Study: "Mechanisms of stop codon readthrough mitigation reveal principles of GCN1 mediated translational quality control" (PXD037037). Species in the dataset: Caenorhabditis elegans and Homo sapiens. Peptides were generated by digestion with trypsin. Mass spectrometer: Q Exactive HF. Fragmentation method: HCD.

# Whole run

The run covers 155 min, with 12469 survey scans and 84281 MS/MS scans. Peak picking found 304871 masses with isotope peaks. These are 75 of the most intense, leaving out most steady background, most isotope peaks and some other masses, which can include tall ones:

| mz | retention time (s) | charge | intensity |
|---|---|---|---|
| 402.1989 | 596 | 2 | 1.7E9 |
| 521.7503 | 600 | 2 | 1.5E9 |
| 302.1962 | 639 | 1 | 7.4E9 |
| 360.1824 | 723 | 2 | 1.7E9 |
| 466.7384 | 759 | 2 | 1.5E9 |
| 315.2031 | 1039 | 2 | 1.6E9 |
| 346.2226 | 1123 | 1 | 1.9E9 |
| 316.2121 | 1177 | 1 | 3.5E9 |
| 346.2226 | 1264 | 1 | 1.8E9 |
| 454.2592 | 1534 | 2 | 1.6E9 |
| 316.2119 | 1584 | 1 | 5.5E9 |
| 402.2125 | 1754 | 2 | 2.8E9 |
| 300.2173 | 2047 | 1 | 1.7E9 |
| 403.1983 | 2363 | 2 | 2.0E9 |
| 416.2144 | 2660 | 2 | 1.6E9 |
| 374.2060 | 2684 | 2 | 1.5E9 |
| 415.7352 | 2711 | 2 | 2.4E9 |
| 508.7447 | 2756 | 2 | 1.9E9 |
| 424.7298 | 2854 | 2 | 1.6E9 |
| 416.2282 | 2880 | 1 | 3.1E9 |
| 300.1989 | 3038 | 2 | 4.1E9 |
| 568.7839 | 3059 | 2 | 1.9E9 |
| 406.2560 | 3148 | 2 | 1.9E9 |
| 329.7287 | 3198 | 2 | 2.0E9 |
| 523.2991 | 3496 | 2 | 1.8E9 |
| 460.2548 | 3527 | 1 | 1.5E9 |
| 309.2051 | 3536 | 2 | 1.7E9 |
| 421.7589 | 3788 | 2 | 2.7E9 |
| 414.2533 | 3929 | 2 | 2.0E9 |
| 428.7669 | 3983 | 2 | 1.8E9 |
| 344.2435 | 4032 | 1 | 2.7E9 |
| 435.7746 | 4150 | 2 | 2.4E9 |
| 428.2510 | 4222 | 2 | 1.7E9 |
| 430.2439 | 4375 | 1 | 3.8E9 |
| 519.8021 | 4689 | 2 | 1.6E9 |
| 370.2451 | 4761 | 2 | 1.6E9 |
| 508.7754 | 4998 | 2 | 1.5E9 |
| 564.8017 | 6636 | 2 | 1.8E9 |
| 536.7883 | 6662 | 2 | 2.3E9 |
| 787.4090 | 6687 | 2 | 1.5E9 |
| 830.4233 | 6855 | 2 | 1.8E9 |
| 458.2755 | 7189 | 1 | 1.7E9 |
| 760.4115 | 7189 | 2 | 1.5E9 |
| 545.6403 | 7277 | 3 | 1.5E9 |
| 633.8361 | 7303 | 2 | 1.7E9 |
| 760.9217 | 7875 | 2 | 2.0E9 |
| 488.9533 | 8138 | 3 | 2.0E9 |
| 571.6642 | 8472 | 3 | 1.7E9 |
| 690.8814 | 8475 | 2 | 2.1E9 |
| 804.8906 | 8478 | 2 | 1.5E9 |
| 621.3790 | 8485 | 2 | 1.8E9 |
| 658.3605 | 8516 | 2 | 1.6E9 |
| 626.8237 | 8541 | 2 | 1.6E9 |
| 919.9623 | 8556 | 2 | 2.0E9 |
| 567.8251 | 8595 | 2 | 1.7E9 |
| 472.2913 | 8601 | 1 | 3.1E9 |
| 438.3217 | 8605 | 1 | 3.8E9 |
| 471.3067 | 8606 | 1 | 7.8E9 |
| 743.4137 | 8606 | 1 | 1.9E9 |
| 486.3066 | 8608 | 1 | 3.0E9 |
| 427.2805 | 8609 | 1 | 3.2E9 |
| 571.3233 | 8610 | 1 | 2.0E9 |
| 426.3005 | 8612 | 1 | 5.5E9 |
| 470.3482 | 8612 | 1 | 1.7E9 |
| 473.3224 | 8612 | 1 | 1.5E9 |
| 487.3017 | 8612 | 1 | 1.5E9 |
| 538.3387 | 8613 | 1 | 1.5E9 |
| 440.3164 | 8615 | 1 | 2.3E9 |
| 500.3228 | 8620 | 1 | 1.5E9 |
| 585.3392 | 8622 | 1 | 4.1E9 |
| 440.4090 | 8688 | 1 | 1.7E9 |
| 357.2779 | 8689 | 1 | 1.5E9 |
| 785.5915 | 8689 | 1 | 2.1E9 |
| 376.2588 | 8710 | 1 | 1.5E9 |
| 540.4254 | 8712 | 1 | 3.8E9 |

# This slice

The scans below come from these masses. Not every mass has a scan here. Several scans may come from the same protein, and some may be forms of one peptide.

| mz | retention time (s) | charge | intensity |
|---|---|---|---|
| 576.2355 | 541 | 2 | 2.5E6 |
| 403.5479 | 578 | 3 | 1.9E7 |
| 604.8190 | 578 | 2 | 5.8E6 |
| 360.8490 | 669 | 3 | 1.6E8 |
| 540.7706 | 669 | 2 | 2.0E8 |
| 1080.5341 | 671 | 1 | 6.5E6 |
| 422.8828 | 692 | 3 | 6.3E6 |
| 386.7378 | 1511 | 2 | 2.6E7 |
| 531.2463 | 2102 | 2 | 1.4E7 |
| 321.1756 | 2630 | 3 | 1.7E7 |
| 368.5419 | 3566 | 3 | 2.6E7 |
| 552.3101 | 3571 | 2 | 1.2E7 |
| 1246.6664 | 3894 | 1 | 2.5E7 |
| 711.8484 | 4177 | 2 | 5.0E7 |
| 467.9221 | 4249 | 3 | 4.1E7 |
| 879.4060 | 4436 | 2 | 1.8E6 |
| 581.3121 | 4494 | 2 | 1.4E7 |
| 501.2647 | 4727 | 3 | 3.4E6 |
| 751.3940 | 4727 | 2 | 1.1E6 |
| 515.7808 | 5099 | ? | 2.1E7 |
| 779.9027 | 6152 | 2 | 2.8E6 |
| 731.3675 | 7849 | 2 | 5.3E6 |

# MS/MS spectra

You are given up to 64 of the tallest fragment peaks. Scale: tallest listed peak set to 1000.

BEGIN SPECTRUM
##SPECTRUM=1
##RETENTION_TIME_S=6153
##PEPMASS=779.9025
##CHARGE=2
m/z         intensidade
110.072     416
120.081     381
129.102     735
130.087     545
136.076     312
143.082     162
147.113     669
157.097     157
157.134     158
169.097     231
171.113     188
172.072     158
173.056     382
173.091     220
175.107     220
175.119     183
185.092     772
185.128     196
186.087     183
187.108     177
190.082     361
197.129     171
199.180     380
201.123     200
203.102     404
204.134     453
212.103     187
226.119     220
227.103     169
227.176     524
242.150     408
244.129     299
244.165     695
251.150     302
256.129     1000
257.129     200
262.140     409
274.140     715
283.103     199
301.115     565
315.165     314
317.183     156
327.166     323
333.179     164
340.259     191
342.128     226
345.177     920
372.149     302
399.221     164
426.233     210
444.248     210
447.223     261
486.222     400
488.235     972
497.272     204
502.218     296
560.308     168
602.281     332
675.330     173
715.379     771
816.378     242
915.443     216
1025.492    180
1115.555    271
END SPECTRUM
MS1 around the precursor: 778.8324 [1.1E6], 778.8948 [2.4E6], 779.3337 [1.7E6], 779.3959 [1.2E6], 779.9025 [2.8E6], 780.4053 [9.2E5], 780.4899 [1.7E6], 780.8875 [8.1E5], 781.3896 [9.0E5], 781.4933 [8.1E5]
Identified fragments: nothing assigned
Match: not identified

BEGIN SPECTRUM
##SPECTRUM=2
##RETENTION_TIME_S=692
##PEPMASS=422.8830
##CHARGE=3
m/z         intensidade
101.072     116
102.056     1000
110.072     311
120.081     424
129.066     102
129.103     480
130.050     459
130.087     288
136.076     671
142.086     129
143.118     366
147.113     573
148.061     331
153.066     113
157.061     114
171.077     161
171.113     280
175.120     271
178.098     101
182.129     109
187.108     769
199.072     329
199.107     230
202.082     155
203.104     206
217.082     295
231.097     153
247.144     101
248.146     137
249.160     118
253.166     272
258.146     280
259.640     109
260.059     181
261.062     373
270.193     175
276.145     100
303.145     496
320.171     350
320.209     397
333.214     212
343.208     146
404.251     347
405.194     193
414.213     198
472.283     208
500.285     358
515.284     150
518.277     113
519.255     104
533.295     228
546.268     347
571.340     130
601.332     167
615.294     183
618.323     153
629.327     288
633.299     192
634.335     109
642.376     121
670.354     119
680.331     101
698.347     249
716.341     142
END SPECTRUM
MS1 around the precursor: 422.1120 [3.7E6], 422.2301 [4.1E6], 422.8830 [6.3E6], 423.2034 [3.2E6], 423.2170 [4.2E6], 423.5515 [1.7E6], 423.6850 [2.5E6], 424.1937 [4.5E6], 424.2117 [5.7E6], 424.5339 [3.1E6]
Identified fragments: 102.056 Imm-E; 129.103 y1-H2O; 130.087 y1-NH3; 136.076 Imm-Y; 147.113 y1; 258.146 y4-H2O++; 303.145 b2-NH3; 320.171 b2; 333.214 y2; 404.251 y3; 515.284 y4-H2O; 533.295 y4; 546.268 b4; 615.294 b5-H2O; 633.299 b5; 634.335 y5; 716.341 b6-H2O
Match: YRPESTEAK[+58.0055]K
ID confidence: likely, 75%
Protein: Large ribosomal subunit protein eL8 (rpl-7A, Q966C6), if the peptide is right

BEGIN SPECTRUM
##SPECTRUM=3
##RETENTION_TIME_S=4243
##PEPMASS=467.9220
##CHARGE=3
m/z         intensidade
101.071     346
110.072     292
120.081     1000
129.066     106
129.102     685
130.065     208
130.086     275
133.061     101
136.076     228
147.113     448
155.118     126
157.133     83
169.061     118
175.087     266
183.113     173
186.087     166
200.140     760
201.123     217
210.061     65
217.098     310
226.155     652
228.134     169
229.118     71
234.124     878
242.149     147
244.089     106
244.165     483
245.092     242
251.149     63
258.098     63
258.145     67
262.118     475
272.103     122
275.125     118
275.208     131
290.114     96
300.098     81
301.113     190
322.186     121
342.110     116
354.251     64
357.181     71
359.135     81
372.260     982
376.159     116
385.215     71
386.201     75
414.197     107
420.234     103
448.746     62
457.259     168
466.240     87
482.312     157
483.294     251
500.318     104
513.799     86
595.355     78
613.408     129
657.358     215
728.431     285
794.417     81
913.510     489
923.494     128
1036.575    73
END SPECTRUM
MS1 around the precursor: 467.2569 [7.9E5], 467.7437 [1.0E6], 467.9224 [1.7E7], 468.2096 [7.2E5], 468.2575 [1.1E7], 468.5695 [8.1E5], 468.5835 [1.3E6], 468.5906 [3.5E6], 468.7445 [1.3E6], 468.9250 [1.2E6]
Identified fragments: 101.071 Imm-Q; 120.081 Imm-F; 129.102 y1-H2O; 130.086 y1-NH3; 147.113 y1; 186.087 internal-GQ; 200.140 internal-NI-CO; 201.123 internal-DI-CO; 226.155 internal-PK; 228.134 internal-NI; 229.118 internal-DI; 234.124 a2; 242.149 y4-NH3++; 245.092 b2-NH3; 262.118 b2; 275.208 y2; 301.113 internal-GQD; 354.251 y3-H2O; 359.135 b3-NH3; 372.260 y3; 376.159 b3; 414.197 internal-IGQD; 420.234 y7-NH3++; 448.746 y8-NH3++; 457.259 y8++; 483.294 y4-NH3; 500.318 y4; 513.799 y9++; 613.408 y5; 728.431 y6; 913.510 y8
Match: NFNIGQDIQPKK
ID confidence: confident, 99%
Protein: Large ribosomal subunit protein eL8 (rpl-7A, Q966C6)

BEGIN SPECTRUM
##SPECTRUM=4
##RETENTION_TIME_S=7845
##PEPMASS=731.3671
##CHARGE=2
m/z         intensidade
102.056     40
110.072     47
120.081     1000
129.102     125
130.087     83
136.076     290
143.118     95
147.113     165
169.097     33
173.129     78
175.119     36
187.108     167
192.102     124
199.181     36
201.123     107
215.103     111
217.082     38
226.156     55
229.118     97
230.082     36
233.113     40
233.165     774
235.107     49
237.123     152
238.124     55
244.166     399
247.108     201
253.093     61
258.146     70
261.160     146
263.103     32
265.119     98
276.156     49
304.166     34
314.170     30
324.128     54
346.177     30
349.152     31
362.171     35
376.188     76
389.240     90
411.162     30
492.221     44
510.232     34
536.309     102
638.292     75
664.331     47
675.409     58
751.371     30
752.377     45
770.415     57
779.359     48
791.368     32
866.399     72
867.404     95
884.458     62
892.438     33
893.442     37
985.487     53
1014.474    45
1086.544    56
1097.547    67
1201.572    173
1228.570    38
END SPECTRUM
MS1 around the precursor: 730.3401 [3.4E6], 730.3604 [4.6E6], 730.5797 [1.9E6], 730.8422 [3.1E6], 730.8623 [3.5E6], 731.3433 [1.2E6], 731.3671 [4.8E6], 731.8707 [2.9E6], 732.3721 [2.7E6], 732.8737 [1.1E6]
Identified fragments: 102.056 Imm-E; 120.081 Imm-F; 129.102 y1-H2O; 130.087 y1-NH3; 147.113 y1; 201.123 internal-ID-CO; 217.082 internal-DT; 229.118 internal-ID; 233.165 a2; 235.107 internal-SF; 258.146 y2-H2O; 261.160 b2; 276.156 y2; 349.152 internal-NSF; 376.188 b3; 389.240 y3; 536.309 y4; 770.415 y6; 779.359 b7; 884.458 y7; 985.487 y8; 1086.544 y9; 1201.572 y10
Match: FIDTTNSFFLEK
ID confidence: confident, 99%
Protein: Glycine N-acyltransferase-like protein (CELE_F43H9.4, Q95ZT6)

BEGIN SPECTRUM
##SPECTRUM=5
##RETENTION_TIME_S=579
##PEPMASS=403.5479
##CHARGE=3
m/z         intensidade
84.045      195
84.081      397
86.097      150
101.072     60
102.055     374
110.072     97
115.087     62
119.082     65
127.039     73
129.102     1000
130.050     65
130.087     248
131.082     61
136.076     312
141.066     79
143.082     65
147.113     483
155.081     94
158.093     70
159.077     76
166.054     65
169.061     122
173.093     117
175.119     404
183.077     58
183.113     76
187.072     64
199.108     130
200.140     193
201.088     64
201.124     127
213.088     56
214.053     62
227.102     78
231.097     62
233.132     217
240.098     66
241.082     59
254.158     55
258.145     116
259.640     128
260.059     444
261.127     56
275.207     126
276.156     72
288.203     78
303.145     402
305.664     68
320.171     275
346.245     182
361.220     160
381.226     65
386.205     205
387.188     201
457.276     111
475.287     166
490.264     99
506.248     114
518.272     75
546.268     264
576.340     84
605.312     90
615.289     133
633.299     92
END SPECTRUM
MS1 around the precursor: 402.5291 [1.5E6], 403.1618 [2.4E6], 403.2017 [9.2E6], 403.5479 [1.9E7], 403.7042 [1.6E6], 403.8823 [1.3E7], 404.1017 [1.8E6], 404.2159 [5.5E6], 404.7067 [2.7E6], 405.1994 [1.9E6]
Identified fragments: 84.045 Imm-E-H2O; 84.081 Imm-K-NH3; 102.055 Imm-E; 129.102 y1-H2O; 130.087 y1-NH3; 136.076 Imm-Y; 147.113 y1; 275.207 y2; 303.145 b2-NH3; 320.171 b2; 346.245 y3; 457.276 y4-H2O; 475.287 y4; 518.272 a4; 546.268 b4; 576.340 y5; 615.289 b5-H2O; 633.299 b5
Match: YRPESTEAKK
ID confidence: confident, 99%
Protein: Large ribosomal subunit protein eL8 (rpl-7A, Q966C6)

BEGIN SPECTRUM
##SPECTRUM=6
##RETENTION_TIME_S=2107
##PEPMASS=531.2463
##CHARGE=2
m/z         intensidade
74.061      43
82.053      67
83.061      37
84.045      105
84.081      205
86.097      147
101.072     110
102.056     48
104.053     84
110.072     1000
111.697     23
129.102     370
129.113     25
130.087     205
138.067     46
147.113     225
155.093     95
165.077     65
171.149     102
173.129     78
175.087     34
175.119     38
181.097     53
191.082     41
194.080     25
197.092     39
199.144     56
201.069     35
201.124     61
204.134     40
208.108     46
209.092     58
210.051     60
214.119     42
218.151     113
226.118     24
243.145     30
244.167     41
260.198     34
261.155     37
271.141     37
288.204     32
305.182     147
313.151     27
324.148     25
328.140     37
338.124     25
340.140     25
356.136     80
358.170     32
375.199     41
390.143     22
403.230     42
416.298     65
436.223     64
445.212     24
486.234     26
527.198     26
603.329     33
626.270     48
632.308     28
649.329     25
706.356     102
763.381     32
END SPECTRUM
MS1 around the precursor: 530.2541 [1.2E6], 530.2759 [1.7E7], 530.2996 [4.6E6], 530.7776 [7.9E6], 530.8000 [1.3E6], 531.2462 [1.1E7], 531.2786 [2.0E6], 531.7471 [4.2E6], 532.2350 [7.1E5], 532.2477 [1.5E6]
Identified fragments: 84.081 Imm-K-NH3; 104.053 Imm-M; 110.072 Imm-H; 129.102 y1-H2O; 130.087 y1-NH3; 147.113 y1; 201.124 y2-NH3; 214.119 internal-GGV; 218.151 y2; 271.141 internal-GGGV; 305.182 y3; 328.140 a2; 338.124 b2-H2O; 356.136 b2; 390.143 internal-W[+31.9898]GGG; 436.223 y4; 527.198 b5; 626.270 b6; 632.308 y7-NH3; 649.329 y7; 706.356 y8
Match: HW[+31.9898]GGGVMSAK
ID confidence: probable, 90%
Protein: Large ribosomal subunit protein eL8 (rpl-7A, Q966C6)

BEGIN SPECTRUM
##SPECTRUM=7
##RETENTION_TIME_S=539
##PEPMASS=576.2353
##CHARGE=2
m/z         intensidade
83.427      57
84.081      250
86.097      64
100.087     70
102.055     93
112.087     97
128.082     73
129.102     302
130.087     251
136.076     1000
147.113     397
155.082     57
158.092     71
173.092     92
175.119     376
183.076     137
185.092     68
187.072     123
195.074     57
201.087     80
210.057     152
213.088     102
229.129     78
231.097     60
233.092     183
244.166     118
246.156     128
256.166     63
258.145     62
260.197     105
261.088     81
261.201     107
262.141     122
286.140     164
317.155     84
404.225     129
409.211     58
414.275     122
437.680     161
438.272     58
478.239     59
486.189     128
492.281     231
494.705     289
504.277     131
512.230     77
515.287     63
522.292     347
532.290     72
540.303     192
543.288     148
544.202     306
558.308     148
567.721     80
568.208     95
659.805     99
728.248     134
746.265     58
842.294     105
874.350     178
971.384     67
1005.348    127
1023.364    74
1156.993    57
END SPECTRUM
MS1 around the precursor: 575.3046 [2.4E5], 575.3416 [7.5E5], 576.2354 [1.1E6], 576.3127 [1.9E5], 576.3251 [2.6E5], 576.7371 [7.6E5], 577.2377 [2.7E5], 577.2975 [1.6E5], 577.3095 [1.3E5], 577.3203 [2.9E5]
Identified fragments: nothing assigned
Match: unidentified

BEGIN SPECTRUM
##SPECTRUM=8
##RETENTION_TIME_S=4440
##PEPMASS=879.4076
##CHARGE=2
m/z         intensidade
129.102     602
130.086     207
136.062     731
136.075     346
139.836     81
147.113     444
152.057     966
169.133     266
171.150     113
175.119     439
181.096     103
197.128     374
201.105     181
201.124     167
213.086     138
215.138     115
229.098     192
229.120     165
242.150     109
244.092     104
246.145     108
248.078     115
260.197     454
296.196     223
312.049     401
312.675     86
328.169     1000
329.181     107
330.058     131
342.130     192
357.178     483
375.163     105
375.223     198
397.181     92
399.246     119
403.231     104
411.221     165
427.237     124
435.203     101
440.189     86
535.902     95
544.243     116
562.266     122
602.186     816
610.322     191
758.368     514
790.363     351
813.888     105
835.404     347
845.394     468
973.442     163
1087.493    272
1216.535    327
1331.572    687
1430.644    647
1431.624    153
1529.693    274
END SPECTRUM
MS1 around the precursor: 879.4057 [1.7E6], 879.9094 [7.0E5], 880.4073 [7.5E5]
Identified fragments: 175.119 y1; 201.105 a2; 229.098 b2; 296.196 internal-PVV; 328.169 b3; 403.231 y3; 411.221 internal-PVVD; 427.237 b4; 758.368 y6; 813.888 y14++; 845.394 y7; 973.442 y8; 1087.493 y9; 1216.535 y10; 1331.572 y11; 1430.644 y12; 1529.693 y13
Match: MPVVDENQSPEEVER
ID confidence: confident, 99%
Protein: Structural maintenance of chromosomes protein 4 (smc-4, Q20060)

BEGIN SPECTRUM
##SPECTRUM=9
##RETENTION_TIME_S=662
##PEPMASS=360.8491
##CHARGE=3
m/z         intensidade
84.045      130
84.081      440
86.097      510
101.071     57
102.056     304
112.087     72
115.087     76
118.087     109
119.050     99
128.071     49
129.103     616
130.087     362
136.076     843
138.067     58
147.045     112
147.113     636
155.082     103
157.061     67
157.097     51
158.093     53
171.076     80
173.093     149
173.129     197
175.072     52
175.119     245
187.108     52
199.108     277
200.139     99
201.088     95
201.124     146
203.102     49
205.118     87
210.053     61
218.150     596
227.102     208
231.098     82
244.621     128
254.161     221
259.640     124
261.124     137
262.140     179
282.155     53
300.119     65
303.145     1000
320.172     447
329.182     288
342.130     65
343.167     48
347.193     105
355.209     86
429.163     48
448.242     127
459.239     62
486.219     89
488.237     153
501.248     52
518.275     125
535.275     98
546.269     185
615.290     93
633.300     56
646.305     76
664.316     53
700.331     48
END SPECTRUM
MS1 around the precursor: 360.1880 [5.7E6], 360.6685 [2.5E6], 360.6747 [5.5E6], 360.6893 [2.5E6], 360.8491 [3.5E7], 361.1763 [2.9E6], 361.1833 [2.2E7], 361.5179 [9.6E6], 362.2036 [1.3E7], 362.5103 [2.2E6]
Against scan 5, the neutral mass is about 128.10 Da lighter. The peaks in common include scan 5's b2, b4, b5 and y1. Shifted by that mass: scan 5's y3 to 218.150 (y2 here), y4 to 347.193 (y3 here), y5 to 448.242 (y4 here).
Identified fragments: 84.045 Imm-E-H2O; 84.081 Imm-K-NH3; 102.056 Imm-E; 112.087 Imm-R-NH3; 129.103 y1-H2O; 130.087 y1-NH3; 136.076 Imm-Y; 147.113 y1; 173.093 internal-EA-CO; 199.108 internal-PE-CO; 200.139 y2-H2O; 201.088 internal-EA; 201.124 y2-NH3; 203.102 internal-TE-CO; 218.150 y2; 227.102 internal-PE; 231.098 internal-TE; 254.161 internal-RP; 303.145 b2-NH3; 320.172 b2; 329.182 y3-H2O; 347.193 y3; 448.242 y4; 459.239 y8++; 518.275 a4; 535.275 y5; 546.269 b4; 615.290 b5-H2O; 633.300 b5; 646.305 y6-H2O; 664.316 y6
Match: YRPESTEAK
ID confidence: confident, 99%
Protein: Large ribosomal subunit protein eL8 (rpl-7A, Q966C6)

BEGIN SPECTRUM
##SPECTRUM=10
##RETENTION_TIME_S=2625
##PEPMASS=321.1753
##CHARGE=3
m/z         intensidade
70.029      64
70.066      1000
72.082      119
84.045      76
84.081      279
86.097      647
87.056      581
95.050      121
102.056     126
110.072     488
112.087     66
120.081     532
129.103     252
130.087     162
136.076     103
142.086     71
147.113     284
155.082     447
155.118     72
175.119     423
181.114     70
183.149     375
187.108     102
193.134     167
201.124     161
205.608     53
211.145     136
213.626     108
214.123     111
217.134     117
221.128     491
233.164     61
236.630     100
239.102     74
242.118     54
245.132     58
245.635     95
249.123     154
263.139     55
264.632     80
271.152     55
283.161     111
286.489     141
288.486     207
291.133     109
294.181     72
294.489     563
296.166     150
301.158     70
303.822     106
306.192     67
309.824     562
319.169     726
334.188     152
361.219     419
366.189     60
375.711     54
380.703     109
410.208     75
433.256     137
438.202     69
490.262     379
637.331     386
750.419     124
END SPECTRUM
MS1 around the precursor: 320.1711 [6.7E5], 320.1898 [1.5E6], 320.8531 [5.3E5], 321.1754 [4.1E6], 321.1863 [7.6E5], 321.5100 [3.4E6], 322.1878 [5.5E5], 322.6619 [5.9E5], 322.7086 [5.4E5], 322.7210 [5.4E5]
Identified fragments: 70.066 Imm-P; 84.045 Imm-E-H2O; 86.097 Imm-L/I; 87.056 a1; 102.056 Imm-E; 112.087 Imm-R-NH3; 120.081 Imm-F; 175.119 y1; 181.114 y2++; 183.149 internal-PL-CO; 211.145 internal-PL; 236.630 y3-H2O++; 245.635 y3++; 283.161 y6+++; 319.169 y4++; 361.219 y2; 375.711 y5++; 490.262 y3; 637.331 y4; 750.419 y5
Match: NPLFEK[+58.0055]R
ID confidence: likely, 75%
Protein: Large ribosomal subunit protein eL8 (rpl-7A, Q966C6) (or a close relative), if the peptide is right

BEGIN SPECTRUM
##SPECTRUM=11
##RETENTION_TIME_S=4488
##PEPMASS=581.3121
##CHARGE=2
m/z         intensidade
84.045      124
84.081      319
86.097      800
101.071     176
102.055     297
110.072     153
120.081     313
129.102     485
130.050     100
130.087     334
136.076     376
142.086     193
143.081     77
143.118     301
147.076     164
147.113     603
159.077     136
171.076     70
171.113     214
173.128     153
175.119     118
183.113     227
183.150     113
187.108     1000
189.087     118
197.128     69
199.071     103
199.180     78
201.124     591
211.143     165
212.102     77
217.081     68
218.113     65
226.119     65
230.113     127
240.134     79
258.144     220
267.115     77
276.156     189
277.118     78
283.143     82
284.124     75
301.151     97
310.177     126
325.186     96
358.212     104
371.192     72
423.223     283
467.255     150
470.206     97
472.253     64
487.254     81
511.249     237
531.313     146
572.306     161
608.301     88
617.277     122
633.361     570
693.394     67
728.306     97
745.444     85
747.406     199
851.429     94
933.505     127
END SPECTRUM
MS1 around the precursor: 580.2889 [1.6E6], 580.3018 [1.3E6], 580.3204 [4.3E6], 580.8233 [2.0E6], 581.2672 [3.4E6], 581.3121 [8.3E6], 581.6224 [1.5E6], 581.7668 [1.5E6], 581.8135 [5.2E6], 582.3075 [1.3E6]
Identified fragments: 84.045 Imm-E-H2O; 84.081 Imm-K-NH3; 86.097 Imm-L/I; 102.055 a1; 120.081 Imm-F; 129.102 y1-H2O; 130.087 y1-NH3; 147.113 y1; 183.150 internal-PL-CO; 201.124 a2; 211.143 internal-PL; 212.102 internal-NP; 258.144 y2-H2O; 276.156 y2; 277.118 internal-FE; 301.151 internal-K[+58.0055]N; 325.186 internal-NPL; 358.212 internal-PLF; 423.223 y3; 467.255 y7++; 472.253 internal-NPLF; 487.254 internal-PLFE; 511.249 b4-H2O; 572.306 prec-H2O++; 608.301 b5-H2O; 633.361 y5; 747.406 y6; 933.505 y7
Match: EVK[+58.0055]NPLFEK
ID confidence: likely, 75%
Protein: Large ribosomal subunit protein eL8 (rpl-7A, Q966C6), if the peptide is right

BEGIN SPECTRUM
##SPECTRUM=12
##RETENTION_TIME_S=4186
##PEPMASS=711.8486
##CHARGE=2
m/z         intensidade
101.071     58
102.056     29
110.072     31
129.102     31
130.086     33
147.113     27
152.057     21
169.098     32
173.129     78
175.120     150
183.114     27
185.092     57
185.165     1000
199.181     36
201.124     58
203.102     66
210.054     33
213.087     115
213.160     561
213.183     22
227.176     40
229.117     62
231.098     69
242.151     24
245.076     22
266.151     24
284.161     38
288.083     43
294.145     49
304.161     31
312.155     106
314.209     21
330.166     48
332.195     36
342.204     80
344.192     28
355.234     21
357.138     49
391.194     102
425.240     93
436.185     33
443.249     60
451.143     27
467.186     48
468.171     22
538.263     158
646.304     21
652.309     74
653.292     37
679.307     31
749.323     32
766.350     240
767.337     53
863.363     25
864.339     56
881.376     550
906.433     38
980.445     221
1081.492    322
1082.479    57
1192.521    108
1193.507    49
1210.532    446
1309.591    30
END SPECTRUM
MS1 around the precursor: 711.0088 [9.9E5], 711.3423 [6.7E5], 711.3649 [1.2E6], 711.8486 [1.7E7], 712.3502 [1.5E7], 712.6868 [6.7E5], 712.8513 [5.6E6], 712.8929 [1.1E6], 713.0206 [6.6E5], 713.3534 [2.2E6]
Identified fragments: 102.056 Imm-E; 173.129 internal-TV-CO; 175.120 y1; 183.114 internal-TV-H2O; 185.165 a2; 201.124 internal-TV; 203.102 internal-ET-CO; 213.087 internal-ET-H2O; 213.160 b2; 229.117 internal-VE; 231.098 internal-ET; 304.161 y2; 312.155 internal-VET-H2O; 314.209 a3; 330.166 internal-VET; 342.204 b3; 391.194 y3; 425.240 b4-H2O; 443.249 b4; 538.263 y4; 646.304 y11-H2O++; 652.309 y5; 749.323 y6-NH3; 766.350 y6; 863.363 y7-H2O; 881.376 y7; 980.445 y8; 1081.492 y9; 1192.521 y10-H2O; 1193.507 y10-NH3; 1210.532 y10; 1309.591 y11
Match: LVETVN[+0.9840]NNFSER
ID confidence: probable, 90%
Protein: Large ribosomal subunit protein eL8 (rpl-7A, Q966C6)

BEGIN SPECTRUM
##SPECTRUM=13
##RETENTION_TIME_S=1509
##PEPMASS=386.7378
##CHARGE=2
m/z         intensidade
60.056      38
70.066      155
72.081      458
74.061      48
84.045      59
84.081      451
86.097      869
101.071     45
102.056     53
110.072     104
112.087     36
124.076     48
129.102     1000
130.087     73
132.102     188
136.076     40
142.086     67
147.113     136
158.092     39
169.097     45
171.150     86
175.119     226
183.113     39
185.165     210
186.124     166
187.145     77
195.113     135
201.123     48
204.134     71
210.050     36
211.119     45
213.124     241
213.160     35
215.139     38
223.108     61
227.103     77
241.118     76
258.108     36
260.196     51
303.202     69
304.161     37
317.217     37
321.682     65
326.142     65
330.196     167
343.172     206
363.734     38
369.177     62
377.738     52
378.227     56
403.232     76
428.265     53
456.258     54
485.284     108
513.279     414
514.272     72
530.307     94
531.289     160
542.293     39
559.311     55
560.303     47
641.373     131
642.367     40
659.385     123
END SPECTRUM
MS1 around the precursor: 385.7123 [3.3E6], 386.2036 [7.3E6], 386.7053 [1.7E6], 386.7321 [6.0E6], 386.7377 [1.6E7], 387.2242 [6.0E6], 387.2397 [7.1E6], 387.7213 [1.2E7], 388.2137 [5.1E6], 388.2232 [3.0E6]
Identified fragments: 84.081 Imm-K-NH3; 86.097 Imm-L/I; 112.087 Imm-R-NH3; 132.102 y1; 211.119 b2-NH3; 260.196 y2; 317.217 y3; 326.142 b3-NH3; 343.172 b3; 377.738 prec-H2O++; 378.227 prec-NH3++; 428.265 a4; 456.258 b4; 485.284 a5; 513.279 b5; 641.373 b6
Match: ARDLGKL
ID confidence: probable, 90%
Protein: Large ribosomal subunit protein eL8 (rpl-7A, Q966C6)

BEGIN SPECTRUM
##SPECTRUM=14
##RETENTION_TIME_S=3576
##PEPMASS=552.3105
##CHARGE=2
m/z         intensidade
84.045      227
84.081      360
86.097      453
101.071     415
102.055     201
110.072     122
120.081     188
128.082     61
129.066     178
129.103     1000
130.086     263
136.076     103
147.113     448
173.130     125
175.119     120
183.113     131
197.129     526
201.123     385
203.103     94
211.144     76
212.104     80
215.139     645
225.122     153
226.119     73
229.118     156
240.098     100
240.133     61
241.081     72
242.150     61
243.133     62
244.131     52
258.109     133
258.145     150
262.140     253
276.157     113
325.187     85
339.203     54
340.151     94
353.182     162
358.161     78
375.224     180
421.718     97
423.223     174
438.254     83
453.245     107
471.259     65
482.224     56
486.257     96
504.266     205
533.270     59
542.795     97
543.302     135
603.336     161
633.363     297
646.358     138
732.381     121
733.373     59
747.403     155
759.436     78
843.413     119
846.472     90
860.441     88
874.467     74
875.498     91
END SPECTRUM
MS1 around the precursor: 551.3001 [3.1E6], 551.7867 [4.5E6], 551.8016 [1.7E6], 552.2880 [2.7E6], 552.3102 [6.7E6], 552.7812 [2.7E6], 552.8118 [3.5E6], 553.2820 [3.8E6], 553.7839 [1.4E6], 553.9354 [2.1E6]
Identified fragments: 84.045 Imm-E-H2O; 84.081 Imm-K-NH3; 86.097 Imm-L/I; 102.055 a1; 120.081 Imm-F; 129.103 y1-H2O; 130.086 y1-NH3; 147.113 y1; 201.123 a2; 229.118 b2; 258.145 y2-H2O; 276.157 y2; 325.187 internal-NPL; 339.203 b3-H2O; 423.223 y3; 438.254 y7++; 453.245 b4-H2O; 471.259 b4; 543.302 prec-H2O++; 633.363 y5; 747.403 y6; 875.498 y7
Match: EVKNPLFEK
ID confidence: confident, 99%
Protein: Large ribosomal subunit protein eL8 (rpl-7A, Q966C6)

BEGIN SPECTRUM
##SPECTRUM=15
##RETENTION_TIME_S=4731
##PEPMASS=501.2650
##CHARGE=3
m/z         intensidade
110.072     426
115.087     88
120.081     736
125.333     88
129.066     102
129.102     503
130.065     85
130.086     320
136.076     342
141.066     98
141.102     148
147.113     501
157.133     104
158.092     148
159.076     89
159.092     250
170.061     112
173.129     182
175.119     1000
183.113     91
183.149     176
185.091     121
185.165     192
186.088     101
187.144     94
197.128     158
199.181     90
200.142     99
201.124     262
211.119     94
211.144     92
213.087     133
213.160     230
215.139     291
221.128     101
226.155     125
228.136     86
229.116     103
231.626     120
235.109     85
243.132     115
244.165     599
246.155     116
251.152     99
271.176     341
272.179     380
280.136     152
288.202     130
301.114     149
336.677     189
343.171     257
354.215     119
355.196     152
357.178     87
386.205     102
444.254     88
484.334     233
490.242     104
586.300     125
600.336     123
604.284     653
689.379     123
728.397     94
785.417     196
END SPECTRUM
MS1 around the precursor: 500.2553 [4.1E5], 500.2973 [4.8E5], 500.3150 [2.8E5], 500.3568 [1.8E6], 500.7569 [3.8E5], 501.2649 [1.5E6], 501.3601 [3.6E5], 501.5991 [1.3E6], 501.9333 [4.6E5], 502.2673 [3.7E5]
Identified fragments: 120.081 Imm-F; 129.102 y1-H2O; 130.086 y1-NH3; 147.113 y1; 211.119 b2-NH3; 226.155 y2-H2O; 244.165 y2; 301.114 internal-GQD; 343.171 b3; 354.215 y3-H2O; 355.196 y3-NH3; 357.178 internal-QDI; 490.242 b4; 600.336 y5; 604.284 b5; 728.397 y6; 785.417 y7
Match: ARN[+0.9840]FNIGQDIQPK
ID confidence: probable, 95%
Protein: Large ribosomal subunit protein eL8 (rpl-7A, Q966C6)

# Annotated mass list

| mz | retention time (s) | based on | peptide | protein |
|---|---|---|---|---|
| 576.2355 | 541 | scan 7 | unknown | - |
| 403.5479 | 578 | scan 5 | YRPESTEAKK | rpl-7A |
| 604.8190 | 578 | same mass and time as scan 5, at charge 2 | YRPESTEAKK | rpl-7A |
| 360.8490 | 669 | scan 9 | YRPESTEAK | rpl-7A |
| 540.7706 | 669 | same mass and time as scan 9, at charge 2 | YRPESTEAK | rpl-7A |
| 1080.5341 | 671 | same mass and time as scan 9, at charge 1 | YRPESTEAK | rpl-7A |
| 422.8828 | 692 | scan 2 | YRPESTEAK[+58.0055]K (uncertain) | rpl-7A, if the peptide is right |
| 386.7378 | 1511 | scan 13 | ARDLGKL | rpl-7A |
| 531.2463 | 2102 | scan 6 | HW[+31.9898]GGGVMSAK | rpl-7A |
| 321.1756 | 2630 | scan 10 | NPLFEK[+58.0055]R (uncertain) | rpl-7A (or a close relative), if the peptide is right |
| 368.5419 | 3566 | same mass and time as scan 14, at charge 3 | EVKNPLFEK | rpl-7A |
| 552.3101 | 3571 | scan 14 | EVKNPLFEK | rpl-7A |
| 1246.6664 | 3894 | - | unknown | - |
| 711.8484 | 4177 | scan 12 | LVETVN[+0.9840]NNFSER | rpl-7A |
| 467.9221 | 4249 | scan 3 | NFNIGQDIQPKK | rpl-7A |
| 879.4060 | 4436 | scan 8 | MPVVDENQSPEEVER | smc-4 |
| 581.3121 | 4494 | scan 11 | EVK[+58.0055]NPLFEK (uncertain) | rpl-7A, if the peptide is right |
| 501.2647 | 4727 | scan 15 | ARN[+0.9840]FNIGQDIQPK | rpl-7A |
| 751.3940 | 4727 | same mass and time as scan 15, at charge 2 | ARN[+0.9840]FNIGQDIQPK | rpl-7A |
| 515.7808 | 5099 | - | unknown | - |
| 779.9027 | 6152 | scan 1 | unknown | - |
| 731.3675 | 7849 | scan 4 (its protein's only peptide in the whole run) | FIDTTNSFFLEK | Glycine N-acyltransferase-like protein (Q95ZT6) (rests on one peptide) |

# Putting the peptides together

- Scans 3, 5, 6, 9, 12, 13, 14 and 15: 8 peptides of Large ribosomal subunit protein eL8 (rpl-7A, Q966C6). These scans cover residues 27-35, 37-50, 103-112, 219-230, 237-246 and 259-265 of its 265 residues. Scans 2, 10 and 11 may belong here too.